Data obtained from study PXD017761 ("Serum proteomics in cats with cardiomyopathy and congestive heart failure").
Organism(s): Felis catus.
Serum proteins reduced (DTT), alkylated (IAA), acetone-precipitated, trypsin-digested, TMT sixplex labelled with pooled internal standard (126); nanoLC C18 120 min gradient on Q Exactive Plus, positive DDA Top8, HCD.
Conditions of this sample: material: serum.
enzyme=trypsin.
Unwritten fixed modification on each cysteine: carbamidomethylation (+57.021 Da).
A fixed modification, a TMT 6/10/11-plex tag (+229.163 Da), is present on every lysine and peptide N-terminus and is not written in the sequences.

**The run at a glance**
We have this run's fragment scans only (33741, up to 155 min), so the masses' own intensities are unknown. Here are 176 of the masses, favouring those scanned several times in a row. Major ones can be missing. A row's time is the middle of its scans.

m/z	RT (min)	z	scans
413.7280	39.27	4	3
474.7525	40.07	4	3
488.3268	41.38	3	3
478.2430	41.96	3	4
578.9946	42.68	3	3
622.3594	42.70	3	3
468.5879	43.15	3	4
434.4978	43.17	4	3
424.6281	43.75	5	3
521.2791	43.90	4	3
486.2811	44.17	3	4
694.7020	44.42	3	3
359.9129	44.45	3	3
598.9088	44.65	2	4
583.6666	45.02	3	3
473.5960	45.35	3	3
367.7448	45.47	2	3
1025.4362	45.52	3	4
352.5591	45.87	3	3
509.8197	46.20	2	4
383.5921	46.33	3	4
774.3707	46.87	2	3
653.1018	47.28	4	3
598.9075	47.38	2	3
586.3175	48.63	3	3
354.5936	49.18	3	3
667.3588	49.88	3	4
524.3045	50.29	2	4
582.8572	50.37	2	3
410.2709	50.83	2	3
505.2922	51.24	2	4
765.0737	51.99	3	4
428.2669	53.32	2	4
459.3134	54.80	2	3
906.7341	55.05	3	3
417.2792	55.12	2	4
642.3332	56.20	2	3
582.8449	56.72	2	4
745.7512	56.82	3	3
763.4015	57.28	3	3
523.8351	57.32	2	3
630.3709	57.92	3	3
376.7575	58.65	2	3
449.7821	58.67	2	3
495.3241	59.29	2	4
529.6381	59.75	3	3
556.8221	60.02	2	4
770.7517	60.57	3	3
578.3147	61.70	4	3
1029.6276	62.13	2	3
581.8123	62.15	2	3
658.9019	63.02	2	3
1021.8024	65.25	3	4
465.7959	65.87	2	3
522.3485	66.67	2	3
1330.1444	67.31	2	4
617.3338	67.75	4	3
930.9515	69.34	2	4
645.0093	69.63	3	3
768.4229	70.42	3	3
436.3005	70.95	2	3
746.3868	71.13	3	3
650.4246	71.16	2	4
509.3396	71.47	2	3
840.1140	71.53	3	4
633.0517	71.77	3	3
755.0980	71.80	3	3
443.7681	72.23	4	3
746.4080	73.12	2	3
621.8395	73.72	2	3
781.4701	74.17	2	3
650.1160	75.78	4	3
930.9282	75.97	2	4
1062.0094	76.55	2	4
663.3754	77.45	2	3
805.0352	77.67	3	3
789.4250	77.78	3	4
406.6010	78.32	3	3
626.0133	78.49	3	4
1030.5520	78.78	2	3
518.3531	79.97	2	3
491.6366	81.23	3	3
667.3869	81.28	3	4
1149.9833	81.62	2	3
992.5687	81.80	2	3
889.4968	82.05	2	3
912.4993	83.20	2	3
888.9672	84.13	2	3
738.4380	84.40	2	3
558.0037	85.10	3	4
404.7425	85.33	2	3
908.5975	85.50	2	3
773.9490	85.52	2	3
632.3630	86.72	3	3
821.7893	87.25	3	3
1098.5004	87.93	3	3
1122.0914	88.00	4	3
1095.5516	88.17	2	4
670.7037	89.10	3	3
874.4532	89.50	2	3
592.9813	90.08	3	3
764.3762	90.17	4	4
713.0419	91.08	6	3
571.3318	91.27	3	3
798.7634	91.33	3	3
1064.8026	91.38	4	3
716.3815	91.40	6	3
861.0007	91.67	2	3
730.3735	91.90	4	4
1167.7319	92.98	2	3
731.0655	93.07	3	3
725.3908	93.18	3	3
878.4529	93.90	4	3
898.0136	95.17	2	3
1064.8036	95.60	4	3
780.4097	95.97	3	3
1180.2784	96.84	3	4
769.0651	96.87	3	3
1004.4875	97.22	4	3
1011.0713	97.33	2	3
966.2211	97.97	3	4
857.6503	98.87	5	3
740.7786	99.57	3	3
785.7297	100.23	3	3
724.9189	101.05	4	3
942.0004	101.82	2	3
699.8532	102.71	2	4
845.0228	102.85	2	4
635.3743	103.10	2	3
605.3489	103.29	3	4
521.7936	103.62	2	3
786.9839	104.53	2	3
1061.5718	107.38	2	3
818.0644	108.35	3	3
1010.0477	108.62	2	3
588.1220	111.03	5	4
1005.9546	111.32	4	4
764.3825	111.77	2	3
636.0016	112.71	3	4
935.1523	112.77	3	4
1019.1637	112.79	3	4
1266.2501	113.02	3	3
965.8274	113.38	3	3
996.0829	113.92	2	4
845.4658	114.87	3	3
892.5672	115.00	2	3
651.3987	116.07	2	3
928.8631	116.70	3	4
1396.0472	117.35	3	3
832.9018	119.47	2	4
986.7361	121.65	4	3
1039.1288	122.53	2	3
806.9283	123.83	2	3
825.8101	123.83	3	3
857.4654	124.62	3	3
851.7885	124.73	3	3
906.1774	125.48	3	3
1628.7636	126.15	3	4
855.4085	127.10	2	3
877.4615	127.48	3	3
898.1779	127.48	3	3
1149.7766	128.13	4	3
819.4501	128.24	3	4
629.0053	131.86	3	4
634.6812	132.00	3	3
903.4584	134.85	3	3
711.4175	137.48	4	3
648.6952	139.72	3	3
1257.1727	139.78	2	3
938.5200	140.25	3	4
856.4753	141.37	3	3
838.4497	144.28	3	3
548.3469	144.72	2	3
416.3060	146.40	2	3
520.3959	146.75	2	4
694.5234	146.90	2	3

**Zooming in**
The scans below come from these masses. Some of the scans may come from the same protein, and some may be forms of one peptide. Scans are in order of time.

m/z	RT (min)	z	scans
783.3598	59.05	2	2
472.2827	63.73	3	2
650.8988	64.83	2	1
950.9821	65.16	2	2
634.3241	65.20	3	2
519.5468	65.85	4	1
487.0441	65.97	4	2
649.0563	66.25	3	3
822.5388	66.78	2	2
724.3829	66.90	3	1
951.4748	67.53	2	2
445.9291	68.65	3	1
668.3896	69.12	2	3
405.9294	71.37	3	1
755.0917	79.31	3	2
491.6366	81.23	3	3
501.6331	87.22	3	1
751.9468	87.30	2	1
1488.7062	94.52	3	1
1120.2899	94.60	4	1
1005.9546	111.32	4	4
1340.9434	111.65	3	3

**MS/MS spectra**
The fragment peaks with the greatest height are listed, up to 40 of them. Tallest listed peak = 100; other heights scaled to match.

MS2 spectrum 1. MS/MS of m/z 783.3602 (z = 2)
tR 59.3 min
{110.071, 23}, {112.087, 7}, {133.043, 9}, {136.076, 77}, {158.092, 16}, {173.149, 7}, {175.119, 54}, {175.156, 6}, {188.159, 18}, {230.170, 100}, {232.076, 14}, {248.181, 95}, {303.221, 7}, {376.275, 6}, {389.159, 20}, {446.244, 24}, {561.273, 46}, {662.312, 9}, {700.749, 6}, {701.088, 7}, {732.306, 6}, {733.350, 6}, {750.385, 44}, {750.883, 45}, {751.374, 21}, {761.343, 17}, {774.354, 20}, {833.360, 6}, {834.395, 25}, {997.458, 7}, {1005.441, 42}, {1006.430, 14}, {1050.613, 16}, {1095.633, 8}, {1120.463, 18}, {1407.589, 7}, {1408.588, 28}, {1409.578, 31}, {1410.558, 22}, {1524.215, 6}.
Fragment ions: 230.170 (whole tag), 136.076 (Imm-Y), 175.119 (y1+), 561.273 (b3+), 1005.441 (y8+), 834.395 (b6+), 446.244 (b2+), 389.159 (y3-NH3+), 774.354 (precursor-H2O++), 1120.463 (y9+), 158.092 (y1-NH3+), 133.043 (Imm-C(cam)), 662.312 (b4+), 303.221 (a1+), 997.458 (b7+), 112.087 (Imm-R-NH3), 833.360 (y6+), 732.306 (y5+), 733.350 (b5+)
First choice: TDDTATYYCAR
Conf.: 99%
Source protein: IgH variable region (A0A291NGY4)

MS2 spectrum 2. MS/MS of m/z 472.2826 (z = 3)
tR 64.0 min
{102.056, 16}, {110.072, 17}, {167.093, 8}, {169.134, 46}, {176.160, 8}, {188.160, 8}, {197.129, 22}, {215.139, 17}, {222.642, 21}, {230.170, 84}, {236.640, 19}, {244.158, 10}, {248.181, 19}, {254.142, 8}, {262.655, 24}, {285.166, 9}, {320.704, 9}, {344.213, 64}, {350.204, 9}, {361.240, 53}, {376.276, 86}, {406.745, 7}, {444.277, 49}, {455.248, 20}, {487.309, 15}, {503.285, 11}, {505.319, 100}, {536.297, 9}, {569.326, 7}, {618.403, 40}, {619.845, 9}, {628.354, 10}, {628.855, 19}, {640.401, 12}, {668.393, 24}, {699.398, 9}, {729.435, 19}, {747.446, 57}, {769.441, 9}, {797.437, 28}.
Fragment ions: 505.319 (y2+), 376.276 (y1+), 230.170 (whole tag), 344.213 (b1+), 747.446 (y4+), 444.277 (a2+), 169.134 (int(PV-CO)), 618.403 (y3+), 797.437 (b5+), 668.393 (b4+), 197.129 (int(PV)), 455.248 (b2-NH3+), 729.435 (y4-H2O+), 102.056 (Imm-E), 487.309 (y2-H2O+), 640.401 (a4+), 244.158 (y2-H2O++), 769.441 (a5+), 569.326 (b3+)
First choice: NQPVEIEK
Conf.: 99%
Source protein: Haptoglobin (E3UTY9)

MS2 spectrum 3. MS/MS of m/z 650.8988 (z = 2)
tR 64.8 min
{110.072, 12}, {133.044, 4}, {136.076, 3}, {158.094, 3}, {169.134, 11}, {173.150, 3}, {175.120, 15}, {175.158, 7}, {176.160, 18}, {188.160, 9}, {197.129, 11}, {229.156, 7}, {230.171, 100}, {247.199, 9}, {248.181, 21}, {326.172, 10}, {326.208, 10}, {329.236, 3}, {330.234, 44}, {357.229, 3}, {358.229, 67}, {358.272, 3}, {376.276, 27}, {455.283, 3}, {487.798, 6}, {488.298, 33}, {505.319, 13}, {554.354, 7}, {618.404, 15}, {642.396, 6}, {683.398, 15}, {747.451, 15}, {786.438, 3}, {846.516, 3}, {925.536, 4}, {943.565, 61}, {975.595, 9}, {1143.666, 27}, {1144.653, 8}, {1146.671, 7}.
Relative to scan 2, this peptide measures about 114.04 Da lighter. Shared peaks include scan 2's y1+, y2+, y3+ and y4+. Moved by the same mass: scan 2's b3+ to 455.283 (b2+ here), b4+ to 554.354 (b3+ here), b5+ to 683.398 (b4+ here).
Fragment ions: 230.171 (whole tag), 358.229 (b1+), 943.565 (y6+), 330.234 (a1+), 488.298 (y2-NH3+), 376.276 (y1+), 683.398 (b4+), 618.404 (y3+), 747.451 (y4+), 505.319 (y2+), 197.129 (int(PV)), 169.134 (int(PV-CO)), 326.172 (int(PVE)), 554.354 (b3+), 642.396 (precursor-NH3++), 925.536 (b6+), 846.516 (y5+), 455.283 (b2+)
First choice: QPVEIEK
Conf.: 99%
Source protein: Haptoglobin (E3UTY9)

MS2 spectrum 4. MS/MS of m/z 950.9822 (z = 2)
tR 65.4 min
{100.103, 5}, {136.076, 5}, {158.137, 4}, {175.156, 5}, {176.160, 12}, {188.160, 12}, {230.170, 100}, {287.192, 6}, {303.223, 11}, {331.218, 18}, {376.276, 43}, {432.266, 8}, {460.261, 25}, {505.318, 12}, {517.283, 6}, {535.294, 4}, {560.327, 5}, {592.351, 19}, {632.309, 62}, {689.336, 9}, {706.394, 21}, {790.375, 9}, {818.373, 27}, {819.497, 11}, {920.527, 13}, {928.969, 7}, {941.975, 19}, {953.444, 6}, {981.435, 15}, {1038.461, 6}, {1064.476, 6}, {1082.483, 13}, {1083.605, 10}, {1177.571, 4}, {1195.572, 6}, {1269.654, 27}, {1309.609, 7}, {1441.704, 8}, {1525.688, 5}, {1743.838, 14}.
Fragment ions: 230.170 (whole tag), 632.309 (b4+), 376.276 (y1+), 818.373 (b6+), 1269.654 (y9+), 460.261 (b2+), 706.394 (y4+), 592.351 (y3+), 941.975 (precursor-H2O++), 331.218 (b1+), 981.435 (b7+), 920.527 (y6+), 1082.483 (b8+), 505.318 (y2+), 303.223 (a1+), 790.375 (a6+), 689.336 (b5+), 432.266 (a2+), 1441.704 (y11+), 1309.609 (b10+), 1195.572 (b9+), 1064.476 (b8-H2O+), 517.283 (b3+), 953.444 (a7+), 1525.688 (b12+), 136.076 (Imm-Y)
First choice: TEGDGEYTLNSEK
Conf.: 99%
Source protein: Haptoglobin (E3UTY9)

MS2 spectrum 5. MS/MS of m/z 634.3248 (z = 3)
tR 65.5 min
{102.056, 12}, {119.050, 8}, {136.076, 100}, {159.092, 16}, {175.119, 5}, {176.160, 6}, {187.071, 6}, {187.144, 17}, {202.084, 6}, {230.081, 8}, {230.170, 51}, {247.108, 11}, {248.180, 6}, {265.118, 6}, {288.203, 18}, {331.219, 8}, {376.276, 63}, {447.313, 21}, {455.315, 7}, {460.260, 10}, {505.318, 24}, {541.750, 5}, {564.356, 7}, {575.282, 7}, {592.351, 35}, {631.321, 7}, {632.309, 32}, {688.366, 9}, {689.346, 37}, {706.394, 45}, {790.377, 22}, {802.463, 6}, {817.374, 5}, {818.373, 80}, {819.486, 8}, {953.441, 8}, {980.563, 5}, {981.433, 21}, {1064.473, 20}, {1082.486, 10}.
The same neutral mass as scan 4, in a different charge state and at about the same time. Shared peaks include that scan's b4+, b6+, b7+, b8+, y1+, y2+, y3+ and y4+.
Fragment ions: 136.076 (Imm-Y), 818.373 (b6+), 376.276 (y1+), 230.170 (whole tag), 706.394 (y4+), 592.351 (y3+), 632.309 (b4+), 505.318 (y2+), 790.377 (a6+), 981.433 (b7+), 1064.473 (b8-H2O+), 102.056 (Imm-E), 247.108 (int(YT-H2O)), 1082.486 (b8+), 460.260 (b2+), 331.219 (b1+), 953.441 (a7+), 265.118 (int(YT)), 187.071 (int(EG)), 202.084 (int(NS))
First choice: TEGDGEYTLNSEK
Conf.: 99%
Source protein: Haptoglobin (E3UTY9)

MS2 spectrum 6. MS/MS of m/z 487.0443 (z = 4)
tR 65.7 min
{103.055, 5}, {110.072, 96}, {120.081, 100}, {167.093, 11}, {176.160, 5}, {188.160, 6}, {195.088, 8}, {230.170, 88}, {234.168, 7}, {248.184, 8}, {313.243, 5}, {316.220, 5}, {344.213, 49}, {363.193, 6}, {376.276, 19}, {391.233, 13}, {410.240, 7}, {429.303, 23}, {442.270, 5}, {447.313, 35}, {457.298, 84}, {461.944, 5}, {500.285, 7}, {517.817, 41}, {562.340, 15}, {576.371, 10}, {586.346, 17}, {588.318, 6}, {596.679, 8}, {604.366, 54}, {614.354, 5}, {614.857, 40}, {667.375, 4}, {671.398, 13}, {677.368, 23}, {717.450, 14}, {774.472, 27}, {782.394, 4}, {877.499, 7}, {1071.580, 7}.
Fragment ions: 120.081 (Imm-F), 110.072 (Imm-H), 230.170 (whole tag), 457.298 (b2+), 604.366 (b3+), 344.213 (b1+), 517.817 (y5++), 614.857 (y7++), 447.313 (y2+), 774.472 (b5+), 429.303 (a2+), 677.368 (y4+), 376.276 (y1+), 586.346 (y6++), 562.340 (y3+), 717.450 (b4+), 671.398 (y8++), 391.233 (y6+++), 167.093 (int(GH-CO)), 576.371 (a3+), 195.088 (int(GH)), 410.240 (y7+++), 500.285 (b9+++), 588.318 (int(KDD)), 316.220 (a1+), 461.944 (b8+++), 667.375 (int(GHKD))
First choice: NLFLGHKDDAK
Conf.: 99%
Source protein: Haptoglobin (E3UTY9)

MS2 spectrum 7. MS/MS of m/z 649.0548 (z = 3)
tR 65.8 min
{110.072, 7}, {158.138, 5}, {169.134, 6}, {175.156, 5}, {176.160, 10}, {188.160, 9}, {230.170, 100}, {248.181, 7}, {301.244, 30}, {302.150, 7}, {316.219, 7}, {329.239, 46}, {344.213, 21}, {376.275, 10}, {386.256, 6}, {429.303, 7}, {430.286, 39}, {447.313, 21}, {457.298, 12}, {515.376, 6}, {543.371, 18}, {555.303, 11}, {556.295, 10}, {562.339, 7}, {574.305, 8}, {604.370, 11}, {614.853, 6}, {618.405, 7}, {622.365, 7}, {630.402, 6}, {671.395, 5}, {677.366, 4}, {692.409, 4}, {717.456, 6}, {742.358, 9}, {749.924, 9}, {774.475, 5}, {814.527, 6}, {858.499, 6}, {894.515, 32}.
The same neutral mass as scan 6, at another charge and at about the same time. Shared peaks include scan 6's b4+, b5+, y1+, y2+, y3+, y4+, y7++ and y8++.
Fragment ions: 230.170 (whole tag), 430.286 (y2-NH3+), 894.515 (b6-NH3+), 344.213 (b1+), 447.313 (y2+), 457.298 (b2+), 604.370 (b3+), 376.275 (y1+), 749.924 (b9++), 562.339 (y3+), 316.219 (a1+), 110.072 (Imm-H), 429.303 (a2+), 717.456 (b4+), 614.853 (y7++), 671.395 (y8++), 774.475 (b5+), 692.409 (b8++), 677.366 (y4+)
First choice: NLFLGHKDDAK
Conf.: 99%
Source protein: Haptoglobin (E3UTY9)

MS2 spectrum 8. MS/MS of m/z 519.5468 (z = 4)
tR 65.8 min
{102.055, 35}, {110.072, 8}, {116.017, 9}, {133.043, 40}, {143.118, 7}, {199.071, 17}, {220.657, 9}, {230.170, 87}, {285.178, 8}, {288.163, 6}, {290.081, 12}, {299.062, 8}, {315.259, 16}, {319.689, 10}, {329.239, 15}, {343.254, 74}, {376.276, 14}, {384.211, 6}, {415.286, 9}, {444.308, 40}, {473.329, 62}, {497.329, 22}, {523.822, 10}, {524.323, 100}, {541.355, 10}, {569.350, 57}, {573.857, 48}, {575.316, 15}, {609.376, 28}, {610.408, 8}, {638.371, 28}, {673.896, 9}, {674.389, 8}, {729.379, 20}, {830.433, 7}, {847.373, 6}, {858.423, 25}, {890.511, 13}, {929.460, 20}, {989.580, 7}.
Fragment ions: 524.323 (y5++), 230.170 (whole tag), 343.254 (b1+), 473.329 (y2+), 569.350 (b3+), 573.857 (y6++), 444.308 (y4++), 133.043 (Imm-C(cam)), 102.055 (Imm-E), 609.376 (y7++), 858.423 (b5+), 729.379 (b4+), 929.460 (b6+), 315.259 (a1+), 575.316 (int(CGK)), 376.276 (y1+), 290.081 (int(EC)), 541.355 (a3+), 673.896 (y8++), 415.286 (int(GK)), 674.389 (int(VCGK)), 830.433 (a5+)
First choice: LPECEAVCGKPK
Conf.: 99%
Source protein: Haptoglobin (E3UTY9)

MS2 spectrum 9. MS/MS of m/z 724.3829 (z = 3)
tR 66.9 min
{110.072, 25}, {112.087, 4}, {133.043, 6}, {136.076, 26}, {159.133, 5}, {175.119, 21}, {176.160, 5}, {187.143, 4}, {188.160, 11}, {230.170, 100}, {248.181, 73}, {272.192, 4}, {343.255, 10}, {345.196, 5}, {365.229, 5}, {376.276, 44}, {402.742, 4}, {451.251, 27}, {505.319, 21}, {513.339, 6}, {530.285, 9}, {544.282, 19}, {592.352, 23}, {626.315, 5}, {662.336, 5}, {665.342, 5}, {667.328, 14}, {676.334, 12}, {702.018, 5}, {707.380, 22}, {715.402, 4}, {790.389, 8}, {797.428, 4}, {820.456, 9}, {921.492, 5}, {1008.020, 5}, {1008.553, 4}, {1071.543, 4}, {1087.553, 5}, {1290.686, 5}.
Compared with scan 5, this peptide measures about 270.17 Da heavier. Recurring here: that scan's y1+, y2+ and y3+.
Fragment ions: 230.170 (whole tag), 376.276 (y1+), 451.251 (b6++), 136.076 (Imm-Y), 592.352 (y3+), 707.380 (y4+), 505.319 (y2+), 544.282 (b8++), 667.328 (b10-H2O++), 676.334 (b10++), 343.255 (b1+), 820.456 (y5+), 790.389 (b12++), 1087.553 (b8+), 921.492 (y6+), 365.229 (b4++), 112.087 (Imm-R-NH3)
First choice: LRTEGDGEYTLN[Deamidated]SEK
Conf.: 99%
Source protein: Haptoglobin (E3UTY9)

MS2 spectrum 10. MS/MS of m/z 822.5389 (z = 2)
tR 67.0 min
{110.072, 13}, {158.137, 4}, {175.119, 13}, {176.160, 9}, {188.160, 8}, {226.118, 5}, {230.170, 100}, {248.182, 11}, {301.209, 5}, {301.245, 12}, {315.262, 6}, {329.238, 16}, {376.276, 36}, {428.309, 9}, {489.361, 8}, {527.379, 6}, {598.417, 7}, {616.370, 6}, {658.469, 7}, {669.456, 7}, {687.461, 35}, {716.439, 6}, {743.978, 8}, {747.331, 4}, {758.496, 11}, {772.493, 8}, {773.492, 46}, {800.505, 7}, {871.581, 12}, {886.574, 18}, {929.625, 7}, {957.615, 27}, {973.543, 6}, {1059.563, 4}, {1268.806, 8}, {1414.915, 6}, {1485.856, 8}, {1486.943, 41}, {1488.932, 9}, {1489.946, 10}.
Fragment ions: 230.170 (whole tag), 773.492 (b3+), 376.276 (y1+), 687.461 (y4+), 957.615 (b5+), 886.574 (b4+), 871.581 (y6+), 758.496 (y5+), 1268.806 (b8+), 489.361 (y2+), 669.456 (y4-H2O+), 929.625 (a5+), 658.469 (b2+), 301.209 (b1+)
First choice: AKDIAPTLK
Conf.: 99%
Source protein: Haptoglobin (E3UTY9)

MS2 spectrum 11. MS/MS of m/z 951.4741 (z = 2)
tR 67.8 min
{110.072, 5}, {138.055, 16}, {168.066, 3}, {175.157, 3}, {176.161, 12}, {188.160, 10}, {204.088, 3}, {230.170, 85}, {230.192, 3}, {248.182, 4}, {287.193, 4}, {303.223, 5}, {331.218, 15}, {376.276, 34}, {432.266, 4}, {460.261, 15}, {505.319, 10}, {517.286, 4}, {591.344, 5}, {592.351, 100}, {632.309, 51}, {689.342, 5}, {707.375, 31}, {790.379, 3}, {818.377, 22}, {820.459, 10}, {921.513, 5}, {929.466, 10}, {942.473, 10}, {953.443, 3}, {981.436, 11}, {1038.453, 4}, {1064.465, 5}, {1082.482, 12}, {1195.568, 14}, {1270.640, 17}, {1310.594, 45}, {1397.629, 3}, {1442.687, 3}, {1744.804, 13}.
Relative to scan 5, the neutral mass is about 0.98 Da heavier. Shared peaks include that scan's b2+, b4+, b6+, b7+, b8+, y1+, y2+ and y3+. Shifted by that mass: that scan's y4+ to 707.375.
Fragment ions: 592.351 (y3+), 230.170 (whole tag), 632.309 (b4+), 1310.594 (b10+), 376.276 (y1+), 707.375 (y4+), 818.377 (b6+), 1270.640 (y9+), 331.218 (b1+), 460.261 (b2+), 1195.568 (b9+), 1082.482 (b8+), 981.436 (b7+), 820.459 (y5+), 942.473 (precursor-H2O++), 505.319 (y2+), 1064.465 (b8-H2O+), 921.513 (y6+), 303.223 (a1+), 517.286 (b3+), 432.266 (a2+), 953.443 (a7+), 790.379 (a6+), 1397.629 (b11+), 1442.687 (y11+)
First choice: TEGDGEYTLN[Deamidated]SEK
Conf.: 99%
Source protein: Haptoglobin (E3UTY9)

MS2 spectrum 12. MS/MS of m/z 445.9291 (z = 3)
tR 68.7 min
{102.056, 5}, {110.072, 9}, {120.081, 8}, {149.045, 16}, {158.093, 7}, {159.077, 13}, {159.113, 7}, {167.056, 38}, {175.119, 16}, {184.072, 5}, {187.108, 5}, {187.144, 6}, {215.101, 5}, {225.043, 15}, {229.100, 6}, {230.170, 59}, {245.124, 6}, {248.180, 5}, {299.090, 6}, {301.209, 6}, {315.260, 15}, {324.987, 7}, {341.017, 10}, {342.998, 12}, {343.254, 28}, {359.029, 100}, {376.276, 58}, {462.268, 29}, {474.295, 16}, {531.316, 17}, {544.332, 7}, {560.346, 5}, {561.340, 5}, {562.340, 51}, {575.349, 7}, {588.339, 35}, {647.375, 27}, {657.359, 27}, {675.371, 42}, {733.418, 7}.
Fragment ions: 230.170 (whole tag), 376.276 (y1+), 562.340 (y3+), 675.371 (b5+), 588.339 (b4+), 343.254 (b1+), 647.375 (a5+), 657.359 (b5-H2O+), 531.316 (b3+), 474.295 (b2+), 315.260 (a1+), 544.332 (y3-H2O+), 560.346 (a4+)
First choice: IMGGSVDAK
Conf.: 99%
Source protein: Haptoglobin (E3UTY9)

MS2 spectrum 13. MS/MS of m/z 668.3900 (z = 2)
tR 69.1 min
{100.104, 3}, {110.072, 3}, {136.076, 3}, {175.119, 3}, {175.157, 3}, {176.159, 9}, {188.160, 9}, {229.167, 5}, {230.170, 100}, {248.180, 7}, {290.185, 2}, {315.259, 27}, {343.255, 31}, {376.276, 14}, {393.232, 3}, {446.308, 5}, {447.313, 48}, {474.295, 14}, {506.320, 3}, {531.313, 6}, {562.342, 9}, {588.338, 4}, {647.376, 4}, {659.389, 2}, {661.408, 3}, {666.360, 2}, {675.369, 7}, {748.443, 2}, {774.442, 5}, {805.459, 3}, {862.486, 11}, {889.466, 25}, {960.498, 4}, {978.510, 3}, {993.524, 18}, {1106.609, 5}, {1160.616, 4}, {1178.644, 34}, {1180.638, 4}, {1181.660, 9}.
Same neutral mass as scan 12, at another charge and at about the same time. Shared peaks include scan 12's b1+, b2+, b3+, b4+, b5+, y1+ and y3+.
Fragment ions: 230.170 (whole tag), 447.313 (y2+), 343.255 (b1+), 315.259 (a1+), 889.466 (b7+), 993.524 (y8+), 474.295 (b2+), 376.276 (y1+), 862.486 (y7+), 562.342 (y3+), 675.369 (b5+), 531.313 (b3+), 774.442 (b6+), 960.498 (b8+), 647.376 (a5+), 588.338 (b4+), 805.459 (y6+), 661.408 (y4+), 748.443 (y5+), 659.389 (precursor-H2O++)
First choice: IMGGSVDAK
Conf.: 99%
Source protein: Haptoglobin (E3UTY9)

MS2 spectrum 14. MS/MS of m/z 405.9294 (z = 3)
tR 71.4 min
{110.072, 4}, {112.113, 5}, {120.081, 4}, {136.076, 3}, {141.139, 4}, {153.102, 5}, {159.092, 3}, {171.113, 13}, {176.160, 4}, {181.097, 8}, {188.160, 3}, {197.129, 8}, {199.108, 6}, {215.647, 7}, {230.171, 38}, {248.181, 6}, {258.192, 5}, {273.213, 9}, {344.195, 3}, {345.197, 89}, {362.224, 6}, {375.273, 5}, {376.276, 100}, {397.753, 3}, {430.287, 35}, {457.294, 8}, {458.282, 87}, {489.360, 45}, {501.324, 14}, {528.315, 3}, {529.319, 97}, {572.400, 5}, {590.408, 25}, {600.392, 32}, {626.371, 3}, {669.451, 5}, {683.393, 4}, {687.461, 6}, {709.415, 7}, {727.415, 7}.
Compared with scan 10, this peptide measures about 428.30 Da lighter. Recurring here: that scan's y1+, y2+ and y4+. Shifted by that mass: that scan's b3+ to 345.197 (b1+ here), b4+ to 458.282 (b2+ here), b5+ to 529.319 (b3+ here).
Fragment ions: 376.276 (y1+), 529.319 (b3+), 345.197 (b1+), 458.282 (b2+), 489.360 (y2+), 230.171 (whole tag), 430.287 (a2+), 590.408 (y3+), 501.324 (a3+), 171.113 (int(PT-CO)), 181.097 (int(PT-H2O)), 709.415 (b5-H2O+), 727.415 (b5+), 199.108 (int(PT)), 687.461 (y4+), 572.400 (y3-H2O+), 669.451 (y4-H2O+), 626.371 (b4+)
First choice: DIAPTLK
Conf.: 99%
Source protein: Haptoglobin (E3UTY9)

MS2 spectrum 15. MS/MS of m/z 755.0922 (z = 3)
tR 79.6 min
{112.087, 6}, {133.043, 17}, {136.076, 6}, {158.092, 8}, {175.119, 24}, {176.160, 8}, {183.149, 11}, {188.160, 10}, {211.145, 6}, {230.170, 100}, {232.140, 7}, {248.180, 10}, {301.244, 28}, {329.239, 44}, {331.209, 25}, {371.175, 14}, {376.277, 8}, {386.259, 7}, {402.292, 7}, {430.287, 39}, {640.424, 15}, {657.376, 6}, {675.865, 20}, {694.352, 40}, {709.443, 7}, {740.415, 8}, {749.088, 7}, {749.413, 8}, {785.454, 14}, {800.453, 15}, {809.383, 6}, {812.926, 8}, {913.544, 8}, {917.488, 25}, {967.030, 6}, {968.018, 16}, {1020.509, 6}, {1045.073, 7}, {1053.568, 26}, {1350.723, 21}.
Fragment ions: 230.170 (whole tag), 329.239 (b1+), 694.352 (y6+), 430.287 (b2+), 301.244 (a1+), 331.209 (y3+), 917.488 (y14++), 175.119 (y1+), 1350.723 (y10+), 675.865 (y10++), 133.043 (Imm-C(cam)), 968.018 (y15++), 800.453 (b5+), 640.424 (b4+), 785.454 (b10++), 371.175 (int(PIC)), 183.149 (int(PI-CO)), 913.544 (b6+), 749.413 (precursor-NH3+++), 158.092 (y1-NH3+), 1045.073 (b15++), 232.140 (y2+), 749.088 (precursor-H2O+++), 402.292 (a2+), 967.030 (b13++), 657.376 (int(PSKD)), 112.087 (Imm-R-NH3), 809.383 (y7+), 136.076 (Imm-Y), 211.145 (int(PI))
First choice: VTPICLPSKDYAEVGR
Conf.: 99%
Source protein: a variant or close relative of Haptoglobin (E3UTY9)

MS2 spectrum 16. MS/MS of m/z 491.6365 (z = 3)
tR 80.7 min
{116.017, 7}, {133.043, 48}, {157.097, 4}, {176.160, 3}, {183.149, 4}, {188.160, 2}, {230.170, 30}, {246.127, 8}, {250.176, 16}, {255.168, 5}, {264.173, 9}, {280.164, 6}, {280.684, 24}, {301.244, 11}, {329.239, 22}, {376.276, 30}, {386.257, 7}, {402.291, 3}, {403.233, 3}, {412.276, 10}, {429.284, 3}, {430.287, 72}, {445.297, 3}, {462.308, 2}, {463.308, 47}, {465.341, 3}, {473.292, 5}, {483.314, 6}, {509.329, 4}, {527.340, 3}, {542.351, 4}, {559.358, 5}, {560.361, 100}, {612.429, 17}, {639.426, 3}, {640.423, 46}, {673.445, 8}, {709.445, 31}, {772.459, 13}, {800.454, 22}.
Against scan 15, this peptide measures about 790.37 Da lighter. The peaks in common include scan 15's b1+, b2+, b4+ and b5+. Shifted by that mass, divided by the ion's charge: that scan's y10+ to 560.361 (y3+ here), y10++ to 280.684 (y3++ here).
Fragment ions: 560.361 (y3+), 430.287 (b2+), 133.043 (Imm-C(cam)), 463.308 (y2+), 640.423 (b4+), 376.276 (y1+), 230.170 (whole tag), 280.684 (y3++), 329.239 (b1+), 800.454 (b5+), 612.429 (a4+), 772.459 (a5+), 301.244 (a1+), 412.276 (b2-H2O+), 673.445 (y4+), 509.329 (b3-H2O+), 542.351 (y3-H2O+), 402.291 (a2+), 445.297 (y2-H2O+), 527.340 (b3+)
First choice: VTPICLPSK
Conf.: 99%
Source protein: a variant or close relative of Haptoglobin (E3UTY9)

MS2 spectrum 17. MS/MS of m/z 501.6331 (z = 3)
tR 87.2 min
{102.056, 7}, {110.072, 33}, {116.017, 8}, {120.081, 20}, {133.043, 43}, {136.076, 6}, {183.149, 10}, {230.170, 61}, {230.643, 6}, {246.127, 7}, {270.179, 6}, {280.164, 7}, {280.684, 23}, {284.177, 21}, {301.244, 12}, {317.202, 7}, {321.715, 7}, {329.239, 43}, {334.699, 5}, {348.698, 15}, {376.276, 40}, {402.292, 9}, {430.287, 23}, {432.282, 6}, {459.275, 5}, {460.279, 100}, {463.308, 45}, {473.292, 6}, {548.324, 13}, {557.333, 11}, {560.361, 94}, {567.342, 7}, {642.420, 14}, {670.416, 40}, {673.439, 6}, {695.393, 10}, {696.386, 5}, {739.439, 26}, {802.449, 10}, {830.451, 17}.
Fragment ions: 460.279 (b2+), 560.361 (y3+), 230.170 (whole tag), 463.308 (y2+), 329.239 (b1+), 133.043 (Imm-C(cam)), 670.416 (b4+), 376.276 (y1+), 280.684 (y3++), 830.451 (b5+), 642.420 (a4+), 301.244 (a1+), 557.333 (b3+), 802.449 (a5+), 673.439 (y4+), 432.282 (a2+)
First choice: VMPICLPSK
Conf.: 99%
Source protein: Haptoglobin (E3UTY9)

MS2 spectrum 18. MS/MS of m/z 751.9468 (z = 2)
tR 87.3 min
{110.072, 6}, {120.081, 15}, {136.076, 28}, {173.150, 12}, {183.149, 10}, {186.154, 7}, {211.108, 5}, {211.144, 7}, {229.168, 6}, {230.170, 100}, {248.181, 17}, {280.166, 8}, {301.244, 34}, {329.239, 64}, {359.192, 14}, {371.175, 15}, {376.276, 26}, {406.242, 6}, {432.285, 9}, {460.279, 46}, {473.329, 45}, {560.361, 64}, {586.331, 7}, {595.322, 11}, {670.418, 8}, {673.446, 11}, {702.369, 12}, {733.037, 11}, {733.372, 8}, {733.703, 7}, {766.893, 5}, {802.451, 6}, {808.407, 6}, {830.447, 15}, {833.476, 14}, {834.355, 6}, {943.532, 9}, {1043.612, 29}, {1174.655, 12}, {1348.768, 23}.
The same neutral mass as scan 17, at another charge and at about the same time. The peaks in common include that scan's b1+, b2+, b4+, b5+, y1+, y3+ and y4+.
Fragment ions: 230.170 (whole tag), 329.239 (b1+), 560.361 (y3+), 460.279 (b2+), 301.244 (a1+), 1043.612 (y7+), 376.276 (y1+), 371.175 (int(PIC)), 830.447 (b5+), 833.476 (y5+), 1174.655 (y8+), 673.446 (y4+), 183.149 (int(PI-CO)), 943.532 (b6+), 432.285 (a2+), 670.418 (b4+), 211.144 (int(PI)), 802.451 (a5+)
First choice: VMPICLPSK
Conf.: 98%
Source protein: Haptoglobin (E3UTY9)

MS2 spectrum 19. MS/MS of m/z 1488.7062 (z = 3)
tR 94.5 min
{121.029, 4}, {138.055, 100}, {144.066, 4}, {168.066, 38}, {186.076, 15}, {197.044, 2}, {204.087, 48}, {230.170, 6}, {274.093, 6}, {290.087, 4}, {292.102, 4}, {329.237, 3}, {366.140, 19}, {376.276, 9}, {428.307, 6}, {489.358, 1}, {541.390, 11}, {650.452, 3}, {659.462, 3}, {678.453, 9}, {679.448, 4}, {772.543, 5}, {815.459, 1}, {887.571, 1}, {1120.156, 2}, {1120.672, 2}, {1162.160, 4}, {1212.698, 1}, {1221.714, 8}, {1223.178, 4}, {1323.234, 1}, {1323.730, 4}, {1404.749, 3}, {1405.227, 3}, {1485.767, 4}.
Fragment ions: 138.055 (HexNAc fragment), 204.087 (HexNAc), 168.066 (HexNAc-2H2O), 366.140 (HexHexNAc), 186.076 (HexNAc-H2O), 541.390 (b3+), 376.276 (y1+), 678.453 (b4+), 1221.714 (Y1++), 230.170 (whole tag), 428.307 (b2+), 772.543 (y5+), 144.066 (HexNAc fragment), 650.452 (a4+), 329.237 (b1+), 659.462 (y4+), 1120.156 (Y0++), 489.358 (y2+), 1323.234 (Y2++), 887.571 (y6+)
First choice: VVLHPNYSNVDIGLIK plus an N-glycan near 2223 Da; its composition is open, taking the precursor as the M+2 isotope peak
Conf.: 90%
Source protein: Haptoglobin (E3UTY9)

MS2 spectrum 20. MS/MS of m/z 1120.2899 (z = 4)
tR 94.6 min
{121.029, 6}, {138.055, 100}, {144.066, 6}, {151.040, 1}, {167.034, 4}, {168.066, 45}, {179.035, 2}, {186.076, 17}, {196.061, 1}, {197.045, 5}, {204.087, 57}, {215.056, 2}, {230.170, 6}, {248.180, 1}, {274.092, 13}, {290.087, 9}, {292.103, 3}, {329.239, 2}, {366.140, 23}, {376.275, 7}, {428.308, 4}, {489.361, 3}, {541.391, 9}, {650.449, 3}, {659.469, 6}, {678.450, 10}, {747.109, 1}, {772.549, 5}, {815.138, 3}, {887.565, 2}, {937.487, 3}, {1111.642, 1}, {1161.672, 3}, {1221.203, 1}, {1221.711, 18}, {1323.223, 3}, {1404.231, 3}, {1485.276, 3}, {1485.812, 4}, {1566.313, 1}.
Fragment ions: 138.055 (HexNAc fragment), 204.087 (HexNAc), 168.066 (HexNAc-2H2O), 366.140 (HexHexNAc), 1221.711 (Y1++), 186.076 (HexNAc-H2O), 274.092 (NeuAc-H2O), 678.450 (b4+), 541.391 (b3+), 376.275 (y1+), 230.170 (whole tag), 659.469 (y4+), 144.066 (HexNAc fragment), 772.549 (y5+), 428.308 (b2+), 292.103 (NeuAc), 489.361 (y2+), 329.239 (b1+), 1566.313 (Y5++), 747.109 (Y0+++)
First choice: VVLHPN[Glycan:HexNAc4Hex7NeuAc1]YSNVDIGLIK with an M+1 precursor
Conf.: 90%
Source protein: Haptoglobin (E3UTY9)

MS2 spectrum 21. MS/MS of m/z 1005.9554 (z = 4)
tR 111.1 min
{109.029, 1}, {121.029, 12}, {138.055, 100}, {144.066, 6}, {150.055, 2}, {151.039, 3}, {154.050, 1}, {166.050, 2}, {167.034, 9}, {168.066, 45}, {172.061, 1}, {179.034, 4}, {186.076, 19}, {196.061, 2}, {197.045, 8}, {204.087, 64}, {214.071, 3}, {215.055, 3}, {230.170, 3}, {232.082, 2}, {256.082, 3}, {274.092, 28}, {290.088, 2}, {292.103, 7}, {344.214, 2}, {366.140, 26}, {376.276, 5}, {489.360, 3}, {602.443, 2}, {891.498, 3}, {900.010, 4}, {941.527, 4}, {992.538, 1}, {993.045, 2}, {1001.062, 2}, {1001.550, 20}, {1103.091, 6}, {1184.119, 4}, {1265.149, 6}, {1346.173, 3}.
Fragment ions: 138.055 (HexNAc fragment), 204.087 (HexNAc), 168.066 (HexNAc-2H2O), 274.092 (NeuAc-H2O), 366.140 (HexHexNAc), 1001.550 (Y1++), 186.076 (HexNAc-H2O), 292.103 (NeuAc), 144.066 (HexNAc fragment), 1265.149 (Y4++), 1103.091 (Y2++), 376.276 (y1+), 1184.119 (Y3++), 900.010 (Y0++), 230.170 (whole tag), 489.360 (y2+), 1346.173 (Y5++), 602.443 (y3+), 344.214 (b1+)
First choice: NTNFNFTELLK carrying about 2222 Da of N-glycan of unsettled composition
Conf.: 90%
Source protein: Haptoglobin (E3UTY9)

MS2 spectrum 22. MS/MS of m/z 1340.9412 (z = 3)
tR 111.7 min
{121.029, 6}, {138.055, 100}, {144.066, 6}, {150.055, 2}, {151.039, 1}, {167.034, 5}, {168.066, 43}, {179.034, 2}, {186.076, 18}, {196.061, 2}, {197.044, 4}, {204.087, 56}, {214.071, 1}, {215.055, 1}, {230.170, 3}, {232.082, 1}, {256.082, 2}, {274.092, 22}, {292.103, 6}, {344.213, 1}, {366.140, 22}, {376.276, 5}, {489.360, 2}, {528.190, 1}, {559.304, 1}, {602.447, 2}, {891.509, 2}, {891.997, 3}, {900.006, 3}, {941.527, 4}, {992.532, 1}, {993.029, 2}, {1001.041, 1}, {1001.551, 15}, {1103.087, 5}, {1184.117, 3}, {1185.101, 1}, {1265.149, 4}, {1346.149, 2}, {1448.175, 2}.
Fragment ions: 138.055 (HexNAc fragment), 204.087 (HexNAc), 168.066 (HexNAc-2H2O), 366.140 (HexHexNAc), 274.092 (NeuAc-H2O), 186.076 (HexNAc-H2O), 1001.551 (Y1++), 292.103 (NeuAc), 144.066 (HexNAc fragment), 1103.087 (Y2++), 376.276 (y1+), 1265.149 (Y4++), 230.170 (whole tag), 1184.117 (Y3++), 900.006 (Y0++), 602.447 (y3+), 489.360 (y2+), 344.213 (b1+), 528.190 (Hex2HexNAc), 559.304 (b3+)
First choice: NTNFNFTELLK with an N-glycan of about 2222 Da, composition not settled
Conf.: 90%
Source protein: Haptoglobin (E3UTY9)

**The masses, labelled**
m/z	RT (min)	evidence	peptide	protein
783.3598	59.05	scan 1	TDDTATYYCAR	IgH variable region (A0A291NGY4)
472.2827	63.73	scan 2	NQPVEIEK	Haptoglobin (E3UTY9)
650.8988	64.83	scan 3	QPVEIEK	Haptoglobin (E3UTY9)
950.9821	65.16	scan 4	TEGDGEYTLNSEK	Haptoglobin (E3UTY9)
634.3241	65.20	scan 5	TEGDGEYTLNSEK	Haptoglobin (E3UTY9)
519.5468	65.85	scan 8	LPECEAVCGKPK	Haptoglobin (E3UTY9)
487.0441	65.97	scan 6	NLFLGHKDDAK	Haptoglobin (E3UTY9)
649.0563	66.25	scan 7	NLFLGHKDDAK	Haptoglobin (E3UTY9)
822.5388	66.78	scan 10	AKDIAPTLK	Haptoglobin (E3UTY9)
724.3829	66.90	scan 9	LRTEGDGEYTLN[Deamidated]SEK	Haptoglobin (E3UTY9)
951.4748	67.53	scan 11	TEGDGEYTLN[Deamidated]SEK	Haptoglobin (E3UTY9)
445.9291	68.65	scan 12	IMGGSVDAK	Haptoglobin (E3UTY9)
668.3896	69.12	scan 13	IMGGSVDAK	Haptoglobin (E3UTY9)
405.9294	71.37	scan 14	DIAPTLK	Haptoglobin (E3UTY9)
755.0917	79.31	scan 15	VTPICLPSKDYAEVGR	a variant or close relative of Haptoglobin (E3UTY9)
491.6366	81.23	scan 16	VTPICLPSK	a variant or close relative of Haptoglobin (E3UTY9)
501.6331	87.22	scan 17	VMPICLPSK	Haptoglobin (E3UTY9)
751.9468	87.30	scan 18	VMPICLPSK	Haptoglobin (E3UTY9)
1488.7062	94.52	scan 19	VVLHPNYSNVDIGLIK plus an N-glycan near 2223 Da; its composition is open, taking the precursor as the M+2 isotope peak	Haptoglobin (E3UTY9)
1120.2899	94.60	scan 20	VVLHPN[Glycan:HexNAc4Hex7NeuAc1]YSNVDIGLIK with an M+1 precursor	Haptoglobin (E3UTY9)
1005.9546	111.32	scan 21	NTNFNFTELLK carrying about 2222 Da of N-glycan of unsettled composition	Haptoglobin (E3UTY9)
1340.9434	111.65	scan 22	NTNFNFTELLK plus an N-glycan near 2222 Da; its composition is open	Haptoglobin (E3UTY9)

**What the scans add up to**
- Scans 2, 3, 4, 5, 6, 7, 8, 9, 10, 11, 12, 13, 14, 15, 16, 17, 18, 19, 20, 21 and 22: 14 peptides of Haptoglobin (E3UTY9) or of its close relatives.